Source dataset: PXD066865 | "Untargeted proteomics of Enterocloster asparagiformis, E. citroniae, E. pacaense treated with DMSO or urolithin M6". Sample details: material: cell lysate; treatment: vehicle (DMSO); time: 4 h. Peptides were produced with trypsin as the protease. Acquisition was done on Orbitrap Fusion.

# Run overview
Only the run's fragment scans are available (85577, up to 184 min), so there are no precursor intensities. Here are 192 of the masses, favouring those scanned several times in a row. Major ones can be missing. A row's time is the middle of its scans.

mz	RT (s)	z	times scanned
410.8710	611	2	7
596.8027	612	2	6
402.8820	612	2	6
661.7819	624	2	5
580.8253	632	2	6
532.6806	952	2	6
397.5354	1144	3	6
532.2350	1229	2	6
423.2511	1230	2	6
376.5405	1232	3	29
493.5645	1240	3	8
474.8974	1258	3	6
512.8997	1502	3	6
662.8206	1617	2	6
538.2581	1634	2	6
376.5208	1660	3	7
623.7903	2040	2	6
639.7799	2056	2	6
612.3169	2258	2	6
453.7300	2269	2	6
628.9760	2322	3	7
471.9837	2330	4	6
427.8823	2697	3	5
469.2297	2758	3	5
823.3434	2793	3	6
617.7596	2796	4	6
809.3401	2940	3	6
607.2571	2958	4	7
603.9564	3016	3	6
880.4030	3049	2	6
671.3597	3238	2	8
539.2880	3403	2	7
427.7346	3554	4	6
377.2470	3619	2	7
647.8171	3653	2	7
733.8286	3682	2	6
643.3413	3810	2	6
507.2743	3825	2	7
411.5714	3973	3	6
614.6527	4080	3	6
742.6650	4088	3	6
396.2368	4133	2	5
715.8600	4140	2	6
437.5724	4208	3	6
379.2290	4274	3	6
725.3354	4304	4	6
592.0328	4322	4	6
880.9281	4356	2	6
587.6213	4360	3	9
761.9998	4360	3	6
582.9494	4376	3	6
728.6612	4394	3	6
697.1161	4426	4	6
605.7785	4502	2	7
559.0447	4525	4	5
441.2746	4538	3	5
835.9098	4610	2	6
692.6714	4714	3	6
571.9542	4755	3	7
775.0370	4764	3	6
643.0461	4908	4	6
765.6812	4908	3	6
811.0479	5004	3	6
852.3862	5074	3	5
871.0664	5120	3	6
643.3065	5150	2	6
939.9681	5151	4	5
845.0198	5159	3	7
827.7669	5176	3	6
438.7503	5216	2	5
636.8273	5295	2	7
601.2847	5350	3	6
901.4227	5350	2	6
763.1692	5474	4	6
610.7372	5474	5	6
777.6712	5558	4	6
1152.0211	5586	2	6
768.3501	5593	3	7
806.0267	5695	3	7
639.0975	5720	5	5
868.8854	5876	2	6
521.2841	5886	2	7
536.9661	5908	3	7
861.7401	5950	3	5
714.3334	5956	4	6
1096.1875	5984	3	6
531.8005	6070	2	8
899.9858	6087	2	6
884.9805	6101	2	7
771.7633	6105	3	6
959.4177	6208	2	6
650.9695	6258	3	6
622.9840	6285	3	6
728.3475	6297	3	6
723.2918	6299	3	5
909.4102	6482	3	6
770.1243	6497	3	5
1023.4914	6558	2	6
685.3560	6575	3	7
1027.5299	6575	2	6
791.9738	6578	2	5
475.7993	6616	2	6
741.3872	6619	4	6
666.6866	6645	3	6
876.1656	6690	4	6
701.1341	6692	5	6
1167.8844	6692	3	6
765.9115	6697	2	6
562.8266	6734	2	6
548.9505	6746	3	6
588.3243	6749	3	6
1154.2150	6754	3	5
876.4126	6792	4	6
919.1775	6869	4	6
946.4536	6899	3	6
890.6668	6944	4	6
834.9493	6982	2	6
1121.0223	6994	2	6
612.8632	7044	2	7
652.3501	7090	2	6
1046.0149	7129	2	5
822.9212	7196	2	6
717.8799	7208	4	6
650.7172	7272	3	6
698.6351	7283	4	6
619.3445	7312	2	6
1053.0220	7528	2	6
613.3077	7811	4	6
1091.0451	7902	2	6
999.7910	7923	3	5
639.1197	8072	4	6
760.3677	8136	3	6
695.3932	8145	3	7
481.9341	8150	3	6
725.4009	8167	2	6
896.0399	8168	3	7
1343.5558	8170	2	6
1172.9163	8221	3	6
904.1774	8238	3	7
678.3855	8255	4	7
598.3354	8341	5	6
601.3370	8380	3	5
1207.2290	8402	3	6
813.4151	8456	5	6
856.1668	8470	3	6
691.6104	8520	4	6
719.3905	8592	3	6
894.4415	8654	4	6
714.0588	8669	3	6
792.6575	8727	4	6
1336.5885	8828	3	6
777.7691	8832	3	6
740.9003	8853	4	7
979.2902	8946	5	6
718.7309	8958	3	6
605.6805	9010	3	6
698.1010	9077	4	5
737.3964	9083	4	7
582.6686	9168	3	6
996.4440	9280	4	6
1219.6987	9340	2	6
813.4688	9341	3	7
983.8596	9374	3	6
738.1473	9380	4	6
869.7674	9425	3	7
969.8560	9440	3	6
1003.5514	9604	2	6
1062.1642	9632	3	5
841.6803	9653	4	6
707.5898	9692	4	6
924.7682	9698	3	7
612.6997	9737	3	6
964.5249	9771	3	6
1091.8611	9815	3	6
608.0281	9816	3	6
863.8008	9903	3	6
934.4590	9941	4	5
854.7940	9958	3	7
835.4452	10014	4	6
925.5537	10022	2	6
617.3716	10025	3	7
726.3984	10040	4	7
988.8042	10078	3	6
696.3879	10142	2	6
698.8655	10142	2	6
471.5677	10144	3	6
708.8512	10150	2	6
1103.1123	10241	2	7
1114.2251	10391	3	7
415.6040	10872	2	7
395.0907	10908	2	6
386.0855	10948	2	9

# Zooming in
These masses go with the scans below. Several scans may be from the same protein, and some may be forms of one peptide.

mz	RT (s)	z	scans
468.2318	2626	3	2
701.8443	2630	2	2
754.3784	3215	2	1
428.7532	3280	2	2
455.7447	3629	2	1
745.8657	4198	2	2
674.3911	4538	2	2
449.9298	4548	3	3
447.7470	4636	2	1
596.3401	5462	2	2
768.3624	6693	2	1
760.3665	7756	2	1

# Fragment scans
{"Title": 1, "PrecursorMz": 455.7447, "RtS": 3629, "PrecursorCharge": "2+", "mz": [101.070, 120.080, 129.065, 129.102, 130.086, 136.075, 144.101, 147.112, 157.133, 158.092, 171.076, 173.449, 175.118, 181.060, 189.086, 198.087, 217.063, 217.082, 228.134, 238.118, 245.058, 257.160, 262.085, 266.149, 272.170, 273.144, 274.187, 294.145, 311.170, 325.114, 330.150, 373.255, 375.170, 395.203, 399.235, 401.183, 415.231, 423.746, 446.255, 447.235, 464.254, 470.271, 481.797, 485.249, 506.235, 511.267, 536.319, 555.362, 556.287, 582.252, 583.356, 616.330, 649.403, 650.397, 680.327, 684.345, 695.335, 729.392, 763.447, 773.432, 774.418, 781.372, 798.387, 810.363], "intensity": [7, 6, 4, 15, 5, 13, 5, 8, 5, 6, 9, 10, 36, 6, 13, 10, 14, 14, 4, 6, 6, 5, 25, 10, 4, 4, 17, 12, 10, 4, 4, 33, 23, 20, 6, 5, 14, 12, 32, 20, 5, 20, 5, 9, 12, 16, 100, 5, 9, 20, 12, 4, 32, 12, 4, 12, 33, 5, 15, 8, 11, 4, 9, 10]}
Peak identities:
136.075 → immonium Y
158.092 → y1-NH3
175.118 → y1
198.087 → b2-CH4SO
245.058 → b2-NH3
257.160 → y2-NH3
262.085 → b2
274.187 → y2
311.170 → b3-CH4SO
373.255 → y3
375.170 → b3
423.746 → p-CH4SO^2
447.235 → p-NH3^2
536.319 → y4
649.403 → y5
763.447 → y6
Candidate: M[Oxidation]NIYVVR
Match probability: 0.99
Protein: Phosphoglucomutase (ABID13_002388, A0A3E2VC02, Enterocloster citroniae)

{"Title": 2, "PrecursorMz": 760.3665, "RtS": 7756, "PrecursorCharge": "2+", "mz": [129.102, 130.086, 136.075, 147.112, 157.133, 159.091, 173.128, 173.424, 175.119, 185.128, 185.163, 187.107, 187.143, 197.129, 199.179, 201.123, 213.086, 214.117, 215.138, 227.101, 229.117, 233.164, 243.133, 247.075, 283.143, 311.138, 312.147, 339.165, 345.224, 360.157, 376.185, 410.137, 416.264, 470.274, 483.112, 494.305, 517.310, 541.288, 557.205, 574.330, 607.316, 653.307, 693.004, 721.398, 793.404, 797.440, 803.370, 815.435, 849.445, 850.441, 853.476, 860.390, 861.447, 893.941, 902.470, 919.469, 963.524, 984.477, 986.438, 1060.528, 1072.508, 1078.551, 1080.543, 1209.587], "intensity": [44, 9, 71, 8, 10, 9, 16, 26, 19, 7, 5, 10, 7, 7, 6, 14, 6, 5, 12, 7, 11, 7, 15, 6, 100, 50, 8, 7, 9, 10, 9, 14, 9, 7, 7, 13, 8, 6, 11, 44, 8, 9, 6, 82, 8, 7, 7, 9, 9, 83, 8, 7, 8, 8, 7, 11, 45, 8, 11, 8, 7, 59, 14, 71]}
Peak identities:
136.075 → immonium Y
175.119 → y1
201.123 → DL-CO internal
215.138 → LE-CO internal
229.117 → DL internal
243.133 → LE internal
247.075 → MD internal
283.143 → a2
311.138 → b2
345.224 → y3
360.157 → MDL internal
410.137 → YMD internal
416.264 → y4
517.310 → y5
557.205 → b4
574.330 → y6
721.398 → y7
850.441 → y8
963.524 → y9
1078.551 → y10
1209.587 → y11
Candidate: FYMDLEFGTAGLR
Match probability: 0.99
Protein: Phosphoglucomutase (ABID13_002388, A0A3E2VC02, Enterocloster citroniae)

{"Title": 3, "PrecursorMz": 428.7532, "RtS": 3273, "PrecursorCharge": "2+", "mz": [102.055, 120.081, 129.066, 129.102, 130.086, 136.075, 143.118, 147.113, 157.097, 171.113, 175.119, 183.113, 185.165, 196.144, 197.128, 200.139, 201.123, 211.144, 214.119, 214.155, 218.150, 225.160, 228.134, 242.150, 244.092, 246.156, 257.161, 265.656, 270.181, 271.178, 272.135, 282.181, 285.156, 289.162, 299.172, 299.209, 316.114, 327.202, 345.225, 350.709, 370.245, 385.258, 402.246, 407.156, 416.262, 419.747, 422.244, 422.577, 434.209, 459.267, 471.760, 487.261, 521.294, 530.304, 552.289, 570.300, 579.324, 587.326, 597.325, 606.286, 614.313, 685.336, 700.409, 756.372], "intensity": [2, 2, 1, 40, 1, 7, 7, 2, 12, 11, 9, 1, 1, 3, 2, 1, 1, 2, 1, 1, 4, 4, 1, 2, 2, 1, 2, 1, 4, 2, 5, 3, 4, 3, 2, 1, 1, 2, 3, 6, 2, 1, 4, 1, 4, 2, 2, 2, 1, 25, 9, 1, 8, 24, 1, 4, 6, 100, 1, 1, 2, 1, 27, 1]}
Peak identities:
129.066 → GA internal
129.102 → a2
143.118 → IG-CO internal
157.097 → b2
171.113 → IG internal
175.119 → y1
200.139 → IN-CO internal
228.134 → IN internal
242.150 → IGA internal
265.656 → y5^2
270.181 → b3
272.135 → y2-NH3
285.156 → GIN internal
289.162 → y2
299.172 → IGAG internal
299.209 → a4
327.202 → b4
350.709 → y7^2
402.246 → y3
419.747 → p-H2O^2
459.267 → y4
530.304 → y5
570.300 → y6-NH3
587.326 → y6
700.409 → y7
Candidate: GVIGAGINR
Match probability: 0.99
Protein: Phosphoglucomutase (ABID13_002388, A0A3E2VC02, Enterocloster citroniae)

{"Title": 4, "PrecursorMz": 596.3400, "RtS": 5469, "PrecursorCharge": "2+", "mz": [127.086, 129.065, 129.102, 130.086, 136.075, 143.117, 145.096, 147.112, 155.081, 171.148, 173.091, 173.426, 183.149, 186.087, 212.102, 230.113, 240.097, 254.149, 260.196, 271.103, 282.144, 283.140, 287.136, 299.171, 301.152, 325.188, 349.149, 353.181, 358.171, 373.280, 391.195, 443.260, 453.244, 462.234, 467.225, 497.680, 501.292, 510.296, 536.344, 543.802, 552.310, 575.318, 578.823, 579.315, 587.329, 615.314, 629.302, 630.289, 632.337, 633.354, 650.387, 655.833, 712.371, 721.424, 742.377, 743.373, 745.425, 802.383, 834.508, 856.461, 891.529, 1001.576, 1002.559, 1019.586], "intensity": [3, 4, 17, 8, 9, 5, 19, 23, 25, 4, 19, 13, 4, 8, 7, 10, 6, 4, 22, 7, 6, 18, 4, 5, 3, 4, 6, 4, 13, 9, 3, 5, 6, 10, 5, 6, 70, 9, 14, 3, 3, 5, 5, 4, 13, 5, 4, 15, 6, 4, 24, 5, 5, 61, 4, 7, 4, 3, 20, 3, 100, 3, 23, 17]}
Peak identities:
129.102 → y1-H2O
130.086 → y1-NH3
136.075 → immonium Y
145.096 → a2
147.112 → y1
155.081 → b2-H2O
173.091 → b2
186.087 → QG internal
212.102 → TQ-H2O internal
230.113 → TQ internal
260.196 → y2
283.140 → b3-H2O
287.136 → TQG internal
299.171 → QGL internal
301.152 → b3
349.149 → ANY internal
358.171 → b4
373.280 → y3
391.195 → NYI internal
453.244 → b5-H2O
462.234 → LANY internal
510.296 → y9^2
536.344 → y4
552.310 → y10-NH3^2
587.329 → p-H2O^2
633.354 → y5-NH3
650.387 → y5
721.424 → y6
834.508 → y7
891.529 → y8
1002.559 → y9-NH3
1019.586 → y9
Candidate: ATQGLANYIIK
Match probability: 0.99
Protein: Phosphoglucomutase (ABID13_002388, A0A3E2VC02, Enterocloster citroniae)

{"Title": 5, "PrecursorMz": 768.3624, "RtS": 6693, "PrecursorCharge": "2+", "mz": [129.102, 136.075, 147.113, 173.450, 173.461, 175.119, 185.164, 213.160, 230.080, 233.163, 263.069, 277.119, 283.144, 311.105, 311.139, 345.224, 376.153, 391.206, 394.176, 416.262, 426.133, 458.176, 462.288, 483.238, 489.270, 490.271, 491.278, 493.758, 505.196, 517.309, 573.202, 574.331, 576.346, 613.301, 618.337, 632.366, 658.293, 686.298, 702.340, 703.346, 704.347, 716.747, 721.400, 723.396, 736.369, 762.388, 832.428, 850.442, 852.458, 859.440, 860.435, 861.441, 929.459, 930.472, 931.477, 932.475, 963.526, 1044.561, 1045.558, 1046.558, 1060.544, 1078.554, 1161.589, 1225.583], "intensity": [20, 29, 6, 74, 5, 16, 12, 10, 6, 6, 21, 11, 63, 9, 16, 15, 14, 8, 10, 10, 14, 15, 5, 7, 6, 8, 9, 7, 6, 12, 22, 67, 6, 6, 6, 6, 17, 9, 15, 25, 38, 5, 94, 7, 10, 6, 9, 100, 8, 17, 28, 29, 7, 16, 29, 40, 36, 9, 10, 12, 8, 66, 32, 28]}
Against scan 2, the neutral mass is about 15.99 Da heavier. The peaks in common include that scan's y3, y4, y5, y6, y7, y8, y9 and y10. Moved by the same mass: that scan's b4 to 573.202, y11 to 1225.583.
Peak identities:
136.075 → immonium Y
175.119 → y1
263.069 → M[Oxidation]D internal
277.119 → EF internal
283.144 → a2
311.105 → YM[Oxidation] internal
311.139 → b2
345.224 → y3
376.153 → M[Oxidation]DL internal
394.176 → b3-CH4SO
416.262 → y4
426.133 → YM[Oxidation]D internal
458.176 → b3
505.196 → M[Oxidation]DLE internal
517.309 → y5
573.202 → b4
574.331 → y6
613.301 → y11^2
721.400 → y7
736.369 → p-CH4SO^2
832.428 → y8-H2O
850.442 → y8
963.526 → y9
1060.544 → y10-H2O
1078.554 → y10
1161.589 → y11-CH4SO
1225.583 → y11
Candidate: FYM[Oxidation]DLEFGTAGLR
Match probability: 0.99
Protein: Phosphoglucomutase (ABID13_002388, A0A3E2VC02, Enterocloster citroniae)

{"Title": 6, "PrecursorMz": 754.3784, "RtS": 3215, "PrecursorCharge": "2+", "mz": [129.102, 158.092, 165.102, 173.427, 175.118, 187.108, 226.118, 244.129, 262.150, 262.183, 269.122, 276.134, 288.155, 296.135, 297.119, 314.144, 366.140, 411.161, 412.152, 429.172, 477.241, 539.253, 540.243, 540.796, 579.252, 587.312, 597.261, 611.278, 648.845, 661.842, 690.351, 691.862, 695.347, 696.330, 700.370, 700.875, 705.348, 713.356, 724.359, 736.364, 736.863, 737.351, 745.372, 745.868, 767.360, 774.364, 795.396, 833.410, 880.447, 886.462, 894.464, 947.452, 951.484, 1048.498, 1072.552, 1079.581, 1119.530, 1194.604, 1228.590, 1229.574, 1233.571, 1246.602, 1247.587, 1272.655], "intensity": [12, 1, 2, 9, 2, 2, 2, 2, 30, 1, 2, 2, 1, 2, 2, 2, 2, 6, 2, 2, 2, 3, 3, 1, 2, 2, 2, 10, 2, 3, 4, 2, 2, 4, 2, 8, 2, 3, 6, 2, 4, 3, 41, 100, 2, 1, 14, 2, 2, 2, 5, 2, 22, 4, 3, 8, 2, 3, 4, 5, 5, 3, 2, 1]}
Peak identities:
158.092 → a2
175.118 → y1
244.129 → DK internal
262.150 → y2
296.135 → b4-H2O
297.119 → b4-NH3
314.144 → b4
411.161 → b5-H2O
429.172 → b5
539.253 → b6-H2O
540.243 → y4
597.261 → b7-NH3
611.278 → y5
661.842 → y13^2
690.351 → y14^2
695.347 → b8-H2O
696.330 → b8-NH3
713.356 → b8
724.359 → y6
745.372 → p-H2O^2
745.868 → p-NH3^2
767.360 → b9-NH3
795.396 → y7
880.447 → b10-NH3
894.464 → y8
951.484 → y9
1079.581 → y10
1194.604 → y11
1228.590 → b13-H2O
1229.574 → b13-NH3
1246.602 → b13
Candidate: QGGADKGVAIAYDSR
Match probability: 0.99
Protein: Phosphoglucomutase (ABID13_002388, A0A3E2VC02, Enterocloster citroniae)
Likely also present: FQNATNQLDNTSR [z=2] - b2 276.134, y4 477.241, y6 705.348, y7 833.410, y8 947.452, y9 1048.498, y10 1119.530, y11 1233.571

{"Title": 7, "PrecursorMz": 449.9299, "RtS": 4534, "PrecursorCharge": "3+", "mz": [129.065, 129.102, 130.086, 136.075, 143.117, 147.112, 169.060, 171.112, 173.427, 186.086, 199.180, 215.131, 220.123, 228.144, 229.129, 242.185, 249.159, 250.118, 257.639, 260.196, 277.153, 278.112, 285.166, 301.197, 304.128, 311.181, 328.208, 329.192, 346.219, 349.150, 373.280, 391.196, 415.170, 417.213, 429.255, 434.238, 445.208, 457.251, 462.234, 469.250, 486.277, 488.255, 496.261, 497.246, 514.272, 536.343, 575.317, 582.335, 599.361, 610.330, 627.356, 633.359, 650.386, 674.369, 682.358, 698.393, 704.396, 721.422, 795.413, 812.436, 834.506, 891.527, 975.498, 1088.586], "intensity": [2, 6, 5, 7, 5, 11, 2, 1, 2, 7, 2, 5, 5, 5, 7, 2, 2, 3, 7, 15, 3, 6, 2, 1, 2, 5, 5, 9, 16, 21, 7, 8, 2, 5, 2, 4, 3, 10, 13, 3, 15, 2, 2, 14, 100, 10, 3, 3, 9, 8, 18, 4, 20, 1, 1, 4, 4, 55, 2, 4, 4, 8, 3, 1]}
Against scan 4, the neutral mass is about 156.10 Da heavier. Shared peaks include that scan's y1, y2, y3, y4, y5, y6, y7 and y8. Shifted by that mass: that scan's b2 to 329.192 (b3 here), b3 to 457.251 (b4 here), b4 to 514.272 (b5 here).
Peak identities:
129.102 → y1-H2O
130.086 → y1-NH3
136.075 → immonium Y
143.117 → GL-CO internal
147.112 → y1
171.112 → GL internal
186.086 → QG internal
220.123 → b4-H2O^2
228.144 → b2
229.129 → b4^2
242.185 → y2-H2O
249.159 → YI-CO internal
250.118 → NY-CO internal
257.639 → b5^2
260.196 → y2
277.153 → YI internal
278.112 → NY internal
301.197 → a3
311.181 → b3-H2O
329.192 → b3
349.150 → ANY internal
373.280 → y3
391.196 → NYI internal
429.255 → a4
457.251 → b4
462.234 → LANY internal
486.277 → a5
488.255 → b9^2
496.261 → b5-H2O
497.246 → b5-NH3
514.272 → b5
536.343 → y4
599.361 → a6
610.330 → b6-NH3
627.356 → b6
633.359 → y5-NH3
650.386 → y5
698.393 → b7
704.396 → y6-NH3
721.422 → y6
795.413 → b8-NH3
812.436 → b8
834.506 → y7
891.527 → y8
975.498 → b9
1088.586 → b10
Candidate: RATQGLANYIIK
Match probability: 0.99
Protein: Phosphoglucomutase (ABID13_002388, A0A3E2VC02, Enterocloster citroniae)

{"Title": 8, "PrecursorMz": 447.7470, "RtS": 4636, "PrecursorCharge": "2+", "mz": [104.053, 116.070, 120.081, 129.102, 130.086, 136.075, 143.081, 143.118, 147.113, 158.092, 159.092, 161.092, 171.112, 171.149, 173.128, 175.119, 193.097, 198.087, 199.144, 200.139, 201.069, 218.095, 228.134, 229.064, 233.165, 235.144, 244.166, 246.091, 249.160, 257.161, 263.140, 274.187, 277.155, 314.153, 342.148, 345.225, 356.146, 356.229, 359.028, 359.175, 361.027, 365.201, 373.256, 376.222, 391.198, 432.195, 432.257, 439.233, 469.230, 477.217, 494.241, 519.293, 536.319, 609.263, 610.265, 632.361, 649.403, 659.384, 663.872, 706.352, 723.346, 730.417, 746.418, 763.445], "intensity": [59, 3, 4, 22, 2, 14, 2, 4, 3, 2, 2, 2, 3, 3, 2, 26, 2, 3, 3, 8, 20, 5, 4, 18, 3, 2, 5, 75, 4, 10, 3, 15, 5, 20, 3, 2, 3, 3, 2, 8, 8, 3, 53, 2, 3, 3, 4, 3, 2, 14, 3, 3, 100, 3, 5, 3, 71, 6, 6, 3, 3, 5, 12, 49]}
Relative to scan 1, the neutral mass is about 16.00 Da lighter. The peaks in common include that scan's y1, y2, y3, y4, y5 and y6. Shifted by that mass: scan 1's b2 to 246.091, b3 to 359.175.
Peak identities:
104.053 → immonium M
136.075 → immonium Y
158.092 → y1-NH3
171.149 → VV-CO internal
175.119 → y1
199.144 → VV internal
200.139 → NI-CO internal
218.095 → a2
228.134 → NI internal
229.064 → b2-NH3
235.144 → YV-CO internal
246.091 → b2
249.160 → IY-CO internal
257.161 → y2-NH3
263.140 → YV internal
274.187 → y2
277.155 → IY internal
342.148 → b3-NH3
356.229 → y3-NH3
359.175 → b3
373.256 → y3
376.222 → IYV internal
391.198 → NIY internal
439.233 → p-NH3^2
519.293 → y4-NH3
536.319 → y4
649.403 → y5
746.418 → y6-NH3
763.445 → y6
Candidate: MNIYVVR
Match probability: 0.99
Protein: Phosphoglucomutase (ABID13_002388, A0A3E2VC02, Enterocloster citroniae)

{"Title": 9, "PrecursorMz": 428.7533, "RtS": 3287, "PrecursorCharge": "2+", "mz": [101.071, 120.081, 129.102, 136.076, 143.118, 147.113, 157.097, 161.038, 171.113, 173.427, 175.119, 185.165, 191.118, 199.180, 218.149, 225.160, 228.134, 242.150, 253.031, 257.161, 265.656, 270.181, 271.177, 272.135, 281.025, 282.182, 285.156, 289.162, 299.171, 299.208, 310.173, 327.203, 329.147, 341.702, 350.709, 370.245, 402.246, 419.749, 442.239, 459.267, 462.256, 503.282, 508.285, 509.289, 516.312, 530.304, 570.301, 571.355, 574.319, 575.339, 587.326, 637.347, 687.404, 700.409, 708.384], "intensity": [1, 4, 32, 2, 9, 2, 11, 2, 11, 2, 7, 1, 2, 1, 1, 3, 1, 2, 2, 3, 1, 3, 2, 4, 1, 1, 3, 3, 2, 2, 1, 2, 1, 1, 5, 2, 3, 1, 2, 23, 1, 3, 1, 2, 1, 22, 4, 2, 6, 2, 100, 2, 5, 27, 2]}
The same precursor as scan 3 and at about the same time. Shared peaks include scan 3's y2, y3, y4, y5, y5^2, y6, y7 and y7^2.
Peak identities:
129.102 → a2
143.118 → IG-CO internal
157.097 → b2
171.113 → IG internal
175.119 → y1
228.134 → IN internal
242.150 → IGA internal
265.656 → y5^2
270.181 → b3
272.135 → y2-NH3
285.156 → GIN internal
289.162 → y2
299.171 → IGAG internal
299.208 → a4
327.203 → b4
350.709 → y7^2
402.246 → y3
419.749 → p-H2O^2
442.239 → y4-NH3
459.267 → y4
530.304 → y5
570.301 → y6-NH3
587.326 → y6
700.409 → y7
Candidate: GVIGAGINR
Match probability: 0.99
Protein: Phosphoglucomutase (ABID13_002388, A0A3E2VC02, Enterocloster citroniae)

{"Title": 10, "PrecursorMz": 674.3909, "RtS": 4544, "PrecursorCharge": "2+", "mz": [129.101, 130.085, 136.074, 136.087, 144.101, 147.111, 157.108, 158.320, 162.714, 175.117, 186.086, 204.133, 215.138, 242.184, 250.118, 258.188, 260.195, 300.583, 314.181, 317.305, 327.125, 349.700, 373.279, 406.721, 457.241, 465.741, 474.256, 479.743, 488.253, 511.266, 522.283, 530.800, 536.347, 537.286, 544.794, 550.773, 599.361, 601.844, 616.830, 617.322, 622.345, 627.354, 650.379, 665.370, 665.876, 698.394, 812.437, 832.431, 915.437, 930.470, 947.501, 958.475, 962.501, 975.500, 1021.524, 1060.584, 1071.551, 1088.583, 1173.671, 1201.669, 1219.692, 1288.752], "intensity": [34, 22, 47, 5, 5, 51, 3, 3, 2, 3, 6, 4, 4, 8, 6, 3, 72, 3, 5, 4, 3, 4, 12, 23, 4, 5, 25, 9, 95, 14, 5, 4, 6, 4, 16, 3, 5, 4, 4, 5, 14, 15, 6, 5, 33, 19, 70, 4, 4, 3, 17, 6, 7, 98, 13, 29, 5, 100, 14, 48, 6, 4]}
The same neutral mass as scan 7, at another charge and at about the same time. Shared peaks include that scan's b9, b9^2, b10, y1, y2, y3, y4 and y5.
Peak identities:
129.101 → y1-H2O
130.085 → y1-NH3
136.074 → immonium Y
147.111 → y1
186.086 → QG internal
242.184 → y2-H2O
260.195 → y2
314.181 → b6^2
349.700 → b7^2
373.279 → y3
406.721 → b8^2
479.743 → b9-NH3^2
488.253 → b9^2
536.347 → y4
544.794 → b10^2
599.361 → a6
627.354 → b6
650.379 → y5
665.876 → p-NH3^2
698.394 → b7
812.437 → b8
947.501 → a9
958.475 → b9-NH3
975.500 → b9
1060.584 → a10
1071.551 → b10-NH3
1088.583 → b10
1173.671 → y11-H2O
1201.669 → b11
Candidate: RATQGLANYIIK
Match probability: 0.99
Protein: Phosphoglucomutase (ABID13_002388, A0A3E2VC02, Enterocloster citroniae)

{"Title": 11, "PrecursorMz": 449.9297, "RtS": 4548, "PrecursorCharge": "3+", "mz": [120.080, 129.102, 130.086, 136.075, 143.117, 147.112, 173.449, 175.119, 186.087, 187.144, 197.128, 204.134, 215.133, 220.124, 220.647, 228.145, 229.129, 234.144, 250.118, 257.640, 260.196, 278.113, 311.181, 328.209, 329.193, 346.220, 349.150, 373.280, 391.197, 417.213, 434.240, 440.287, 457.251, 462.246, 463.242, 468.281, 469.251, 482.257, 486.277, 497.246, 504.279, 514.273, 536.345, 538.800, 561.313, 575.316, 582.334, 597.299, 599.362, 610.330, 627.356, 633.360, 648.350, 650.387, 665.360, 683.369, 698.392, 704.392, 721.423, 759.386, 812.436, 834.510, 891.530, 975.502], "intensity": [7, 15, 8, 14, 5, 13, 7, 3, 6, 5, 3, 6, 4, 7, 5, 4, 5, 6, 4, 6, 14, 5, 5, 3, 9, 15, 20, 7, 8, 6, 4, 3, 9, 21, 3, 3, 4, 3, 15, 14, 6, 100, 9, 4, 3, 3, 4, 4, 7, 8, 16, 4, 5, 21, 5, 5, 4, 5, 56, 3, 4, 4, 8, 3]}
Same neutral mass as scan 10, in a different charge state and at about the same time. Shared peaks include that scan's b7, b8, b9, y1, y2, y3, y4 and y5.
Peak identities:
129.102 → y1-H2O
130.086 → y1-NH3
136.075 → immonium Y
147.112 → y1
186.087 → QG internal
187.144 → y3^2
220.124 → b4-H2O^2
228.145 → b2
229.129 → b4^2
250.118 → NY-CO internal
257.640 → b5^2
260.196 → y2
278.113 → NY internal
311.181 → b3-H2O
329.193 → b3
349.150 → ANY internal
373.280 → y3
391.197 → NYI internal
457.251 → b4
486.277 → a5
497.246 → b5-NH3
504.279 → NYII internal
514.273 → b5
536.345 → y4
599.362 → a6
610.330 → b6-NH3
627.356 → b6
633.360 → y5-NH3
650.387 → y5
698.392 → b7
704.392 → y6-NH3
721.423 → y6
812.436 → b8
834.510 → y7
891.530 → y8
975.502 → b9
Candidate: RATQGLANYIIK
Match probability: 0.99
Protein: Phosphoglucomutase (ABID13_002388, A0A3E2VC02, Enterocloster citroniae)

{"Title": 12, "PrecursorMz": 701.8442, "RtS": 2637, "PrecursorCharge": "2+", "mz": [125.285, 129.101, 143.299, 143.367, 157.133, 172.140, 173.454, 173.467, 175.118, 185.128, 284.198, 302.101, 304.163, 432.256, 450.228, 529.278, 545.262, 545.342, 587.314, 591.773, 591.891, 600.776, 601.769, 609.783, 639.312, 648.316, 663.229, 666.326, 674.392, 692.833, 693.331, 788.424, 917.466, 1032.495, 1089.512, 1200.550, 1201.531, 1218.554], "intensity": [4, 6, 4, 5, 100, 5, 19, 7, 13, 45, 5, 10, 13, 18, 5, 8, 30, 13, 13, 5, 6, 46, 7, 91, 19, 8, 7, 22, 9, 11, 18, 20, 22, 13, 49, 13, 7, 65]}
Peak identities:
157.133 → a2
175.118 → y1
185.128 → b2
304.163 → y2
432.256 → y3
450.228 → y7-H2O^2
545.262 → y9^2
545.342 → y4
600.776 → y10-H2O^2
609.783 → y10^2
666.326 → y11^2
674.392 → y5
692.833 → p-H2O^2
693.331 → p-NH3^2
788.424 → y6
917.466 → y7
1032.495 → y8
1089.512 → y9
1200.550 → y10-H2O
1201.531 → y10-NH3
1218.554 → y10
Candidate: AIEGDENEIKER
Match probability: 0.99
Protein: Phosphoglucomutase (ABID13_002388, A0A3E2VC02, Enterocloster citroniae)

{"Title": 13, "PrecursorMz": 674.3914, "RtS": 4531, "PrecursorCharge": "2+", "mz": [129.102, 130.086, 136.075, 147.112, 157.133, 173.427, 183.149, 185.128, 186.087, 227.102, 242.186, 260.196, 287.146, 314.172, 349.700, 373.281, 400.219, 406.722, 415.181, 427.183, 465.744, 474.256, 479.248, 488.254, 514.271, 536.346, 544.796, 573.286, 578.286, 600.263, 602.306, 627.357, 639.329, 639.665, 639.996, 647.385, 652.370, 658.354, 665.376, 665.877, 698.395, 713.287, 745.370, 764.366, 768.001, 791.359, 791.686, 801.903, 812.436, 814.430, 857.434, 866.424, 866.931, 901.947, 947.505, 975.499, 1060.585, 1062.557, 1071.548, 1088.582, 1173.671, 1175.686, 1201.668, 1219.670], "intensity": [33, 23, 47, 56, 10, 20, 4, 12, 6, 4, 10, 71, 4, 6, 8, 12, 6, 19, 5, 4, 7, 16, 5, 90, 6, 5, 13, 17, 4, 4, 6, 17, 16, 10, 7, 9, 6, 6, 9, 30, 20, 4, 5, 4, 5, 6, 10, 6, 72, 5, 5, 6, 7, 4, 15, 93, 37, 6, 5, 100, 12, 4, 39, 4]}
The same neutral mass as scan 7, at another charge and at about the same time. The peaks in common include scan 7's b8, b9, b9^2, b10, y1, y2, y3 and y4.
Peak identities:
129.102 → y1-H2O
130.086 → y1-NH3
136.075 → immonium Y
147.112 → y1
157.133 → LA-CO internal
185.128 → LA internal
186.087 → QG internal
242.186 → y2-H2O
260.196 → y2
349.700 → b7^2
373.281 → y3
400.219 → TQGL internal
406.722 → b8^2
479.248 → b9-H2O^2
488.254 → b9^2
514.271 → b5
536.346 → y4
544.796 → b10^2
627.357 → b6
665.877 → p-NH3^2
698.395 → b7
812.436 → b8
947.505 → a9
975.499 → b9
1060.585 → a10
1071.548 → b10-NH3
1088.582 → b10
1173.671 → y11-H2O
1201.668 → b11
Candidate: RATQGLANYIIK
Match probability: 0.99
Protein: Phosphoglucomutase (ABID13_002388, A0A3E2VC02, Enterocloster citroniae)

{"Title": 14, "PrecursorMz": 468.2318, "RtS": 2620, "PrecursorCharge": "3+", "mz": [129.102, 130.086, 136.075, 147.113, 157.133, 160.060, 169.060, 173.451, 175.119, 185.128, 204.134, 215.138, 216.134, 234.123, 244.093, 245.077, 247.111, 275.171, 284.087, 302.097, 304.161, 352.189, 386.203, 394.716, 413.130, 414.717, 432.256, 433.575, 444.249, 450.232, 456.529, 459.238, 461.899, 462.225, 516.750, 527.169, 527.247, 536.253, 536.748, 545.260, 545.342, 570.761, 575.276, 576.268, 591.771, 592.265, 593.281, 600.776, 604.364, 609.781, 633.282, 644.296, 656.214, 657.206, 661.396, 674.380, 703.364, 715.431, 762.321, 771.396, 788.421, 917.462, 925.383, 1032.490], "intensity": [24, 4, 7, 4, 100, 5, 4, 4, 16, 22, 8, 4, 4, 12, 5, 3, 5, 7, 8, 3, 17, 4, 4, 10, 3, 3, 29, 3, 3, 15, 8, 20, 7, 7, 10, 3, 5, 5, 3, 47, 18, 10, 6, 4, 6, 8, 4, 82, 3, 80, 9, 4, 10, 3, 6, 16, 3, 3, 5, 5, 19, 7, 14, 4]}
The same neutral mass as scan 12, in a different charge state and at about the same time. Recurring here: scan 12's y3, y4, y5, y6, y7, y8, y9^2 and y10^2.
Peak identities:
157.133 → a2
175.119 → y1
185.128 → b2
244.093 → EN internal
245.077 → DE internal
284.087 → EGD-H2O internal
302.097 → EGD internal
304.161 → y2
386.203 → y6-NH3^2
394.716 → y6^2
432.256 → y3
450.232 → y7-H2O^2
459.238 → y7^2
462.225 → p-H2O^3
516.750 → y8^2
536.253 → y9-H2O^2
536.748 → y9-NH3^2
545.260 → y9^2
545.342 → y4
600.776 → y10-H2O^2
609.781 → y10^2
674.380 → y5
771.396 → y6-NH3
788.421 → y6
917.462 → y7
1032.490 → y8
Candidate: AIEGDENEIKER
Match probability: 0.99
Protein: Phosphoglucomutase (ABID13_002388, A0A3E2VC02, Enterocloster citroniae)

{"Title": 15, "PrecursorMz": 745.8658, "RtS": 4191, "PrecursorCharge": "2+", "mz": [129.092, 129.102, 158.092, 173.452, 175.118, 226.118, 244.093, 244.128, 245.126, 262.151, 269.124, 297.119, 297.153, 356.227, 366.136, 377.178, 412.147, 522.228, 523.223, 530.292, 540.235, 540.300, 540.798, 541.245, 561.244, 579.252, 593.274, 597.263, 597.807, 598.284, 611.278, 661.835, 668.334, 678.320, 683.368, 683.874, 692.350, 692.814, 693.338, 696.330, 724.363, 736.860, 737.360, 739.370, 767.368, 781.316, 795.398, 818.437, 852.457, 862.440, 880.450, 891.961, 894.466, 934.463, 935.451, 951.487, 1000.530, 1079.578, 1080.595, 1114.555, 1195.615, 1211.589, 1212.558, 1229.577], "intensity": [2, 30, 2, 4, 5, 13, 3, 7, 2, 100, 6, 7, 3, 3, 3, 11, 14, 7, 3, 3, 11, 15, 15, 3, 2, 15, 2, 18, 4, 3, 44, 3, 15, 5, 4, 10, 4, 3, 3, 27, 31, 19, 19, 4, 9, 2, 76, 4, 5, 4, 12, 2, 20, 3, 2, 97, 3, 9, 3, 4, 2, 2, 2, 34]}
Against scan 6, this peptide measures about 17.03 Da lighter. Recurring here: scan 6's y1, y2, y5, y6, y7, y8, y10 and y13^2. Moved by the same mass: scan 6's b4 to 297.119, b5 to 412.147, b8 to 696.330, b13 to 1229.577.
Peak identities:
158.092 → y1-NH3
175.118 → y1
244.093 → GAD internal
244.128 → DK internal
245.126 → y2-NH3
262.151 → y2
269.124 → a4
297.119 → b4
356.227 → KGVA internal
377.178 → y3
412.147 → b5
522.228 → b6-H2O
540.235 → b6
540.300 → y10^2
540.798 → y10^2+i
579.252 → b7-H2O
597.263 → b7
597.807 → y11^2
611.278 → y5
661.835 → y13^2
668.334 → a8
678.320 → b8-H2O
696.330 → b8
724.363 → y6
736.860 → p-H2O^2
737.360 → p-H2O^2+i
739.370 → a9
767.368 → b9
795.398 → y7
852.457 → a10
862.440 → b10-H2O
880.450 → b10
894.466 → y8
934.463 → b11-NH3
951.487 → b11
1079.578 → y10
1114.555 → b12
1212.558 → b13-NH3
1229.577 → b13
Candidate: [Gln->pyro-Glu]-QGGADKGVAIAYDSR
Match probability: 0.99
Protein: Phosphoglucomutase (ABID13_002388, A0A3E2VC02, Enterocloster citroniae)

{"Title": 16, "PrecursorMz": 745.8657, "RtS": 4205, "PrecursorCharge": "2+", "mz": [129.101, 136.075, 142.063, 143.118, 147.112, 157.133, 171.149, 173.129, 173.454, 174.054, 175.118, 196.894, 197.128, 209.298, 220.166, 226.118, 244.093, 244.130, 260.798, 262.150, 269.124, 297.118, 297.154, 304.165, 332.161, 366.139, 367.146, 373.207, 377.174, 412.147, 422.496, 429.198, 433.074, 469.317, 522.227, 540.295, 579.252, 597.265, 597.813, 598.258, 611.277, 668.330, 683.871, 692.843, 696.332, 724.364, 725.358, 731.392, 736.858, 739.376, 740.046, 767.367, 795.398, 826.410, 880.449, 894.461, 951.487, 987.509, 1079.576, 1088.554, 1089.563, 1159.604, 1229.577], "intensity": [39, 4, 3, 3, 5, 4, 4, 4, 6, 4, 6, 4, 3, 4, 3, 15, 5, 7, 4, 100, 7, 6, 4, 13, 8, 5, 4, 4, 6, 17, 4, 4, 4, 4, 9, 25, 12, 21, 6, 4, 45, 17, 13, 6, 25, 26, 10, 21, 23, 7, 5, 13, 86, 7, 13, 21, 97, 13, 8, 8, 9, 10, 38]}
The same precursor as scan 15 and at about the same time. The peaks in common include scan 15's y3, y5, y6, y7, y8, y10, y10^2 and y11^2.
Peak identities:
136.075 → immonium Y
175.118 → y1
244.093 → GAD internal
244.130 → DK internal
262.150 → y2
269.124 → a4
297.118 → b4
377.174 → y3
412.147 → b5
522.227 → b6-H2O
540.295 → y10^2
579.252 → b7-H2O
597.265 → b7
597.813 → y11^2
611.277 → y5
668.330 → a8
696.332 → b8
724.364 → y6
736.858 → p-H2O^2
739.376 → a9
767.367 → b9
795.398 → y7
880.449 → b10
894.461 → y8
951.487 → b11
1079.576 → y10
1229.577 → b13
Candidate: [Gln->pyro-Glu]-QGGADKGVAIAYDSR
Match probability: 0.99
Protein: Phosphoglucomutase (ABID13_002388, A0A3E2VC02, Enterocloster citroniae)

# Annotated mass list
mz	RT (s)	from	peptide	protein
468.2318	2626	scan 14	AIEGDENEIKER	Phosphoglucomutase (A0A3E2VC02)
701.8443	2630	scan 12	AIEGDENEIKER	Phosphoglucomutase (A0A3E2VC02)
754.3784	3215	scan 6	QGGADKGVAIAYDSR	Phosphoglucomutase (A0A3E2VC02)
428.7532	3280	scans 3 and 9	GVIGAGINR	Phosphoglucomutase (A0A3E2VC02)
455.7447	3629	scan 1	M[Oxidation]NIYVVR	Phosphoglucomutase (A0A3E2VC02)
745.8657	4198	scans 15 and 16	[Gln->pyro-Glu]-QGGADKGVAIAYDSR	Phosphoglucomutase (A0A3E2VC02)
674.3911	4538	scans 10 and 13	RATQGLANYIIK	Phosphoglucomutase (A0A3E2VC02)
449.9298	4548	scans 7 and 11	RATQGLANYIIK	Phosphoglucomutase (A0A3E2VC02)
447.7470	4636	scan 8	MNIYVVR	Phosphoglucomutase (A0A3E2VC02)
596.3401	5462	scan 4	ATQGLANYIIK	Phosphoglucomutase (A0A3E2VC02)
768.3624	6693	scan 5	FYM[Oxidation]DLEFGTAGLR	Phosphoglucomutase (A0A3E2VC02)
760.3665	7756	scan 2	FYMDLEFGTAGLR	Phosphoglucomutase (A0A3E2VC02)

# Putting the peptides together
- Scans 1, 2, 3, 4, 5, 6, 7, 8, 9, 10, 11, 12, 13, 14, 15 and 16: 7 peptides of Phosphoglucomutase (ABID13_002388, A0A3E2VC02, Enterocloster citroniae). These scans cover residues 27-94 of its 578 residues.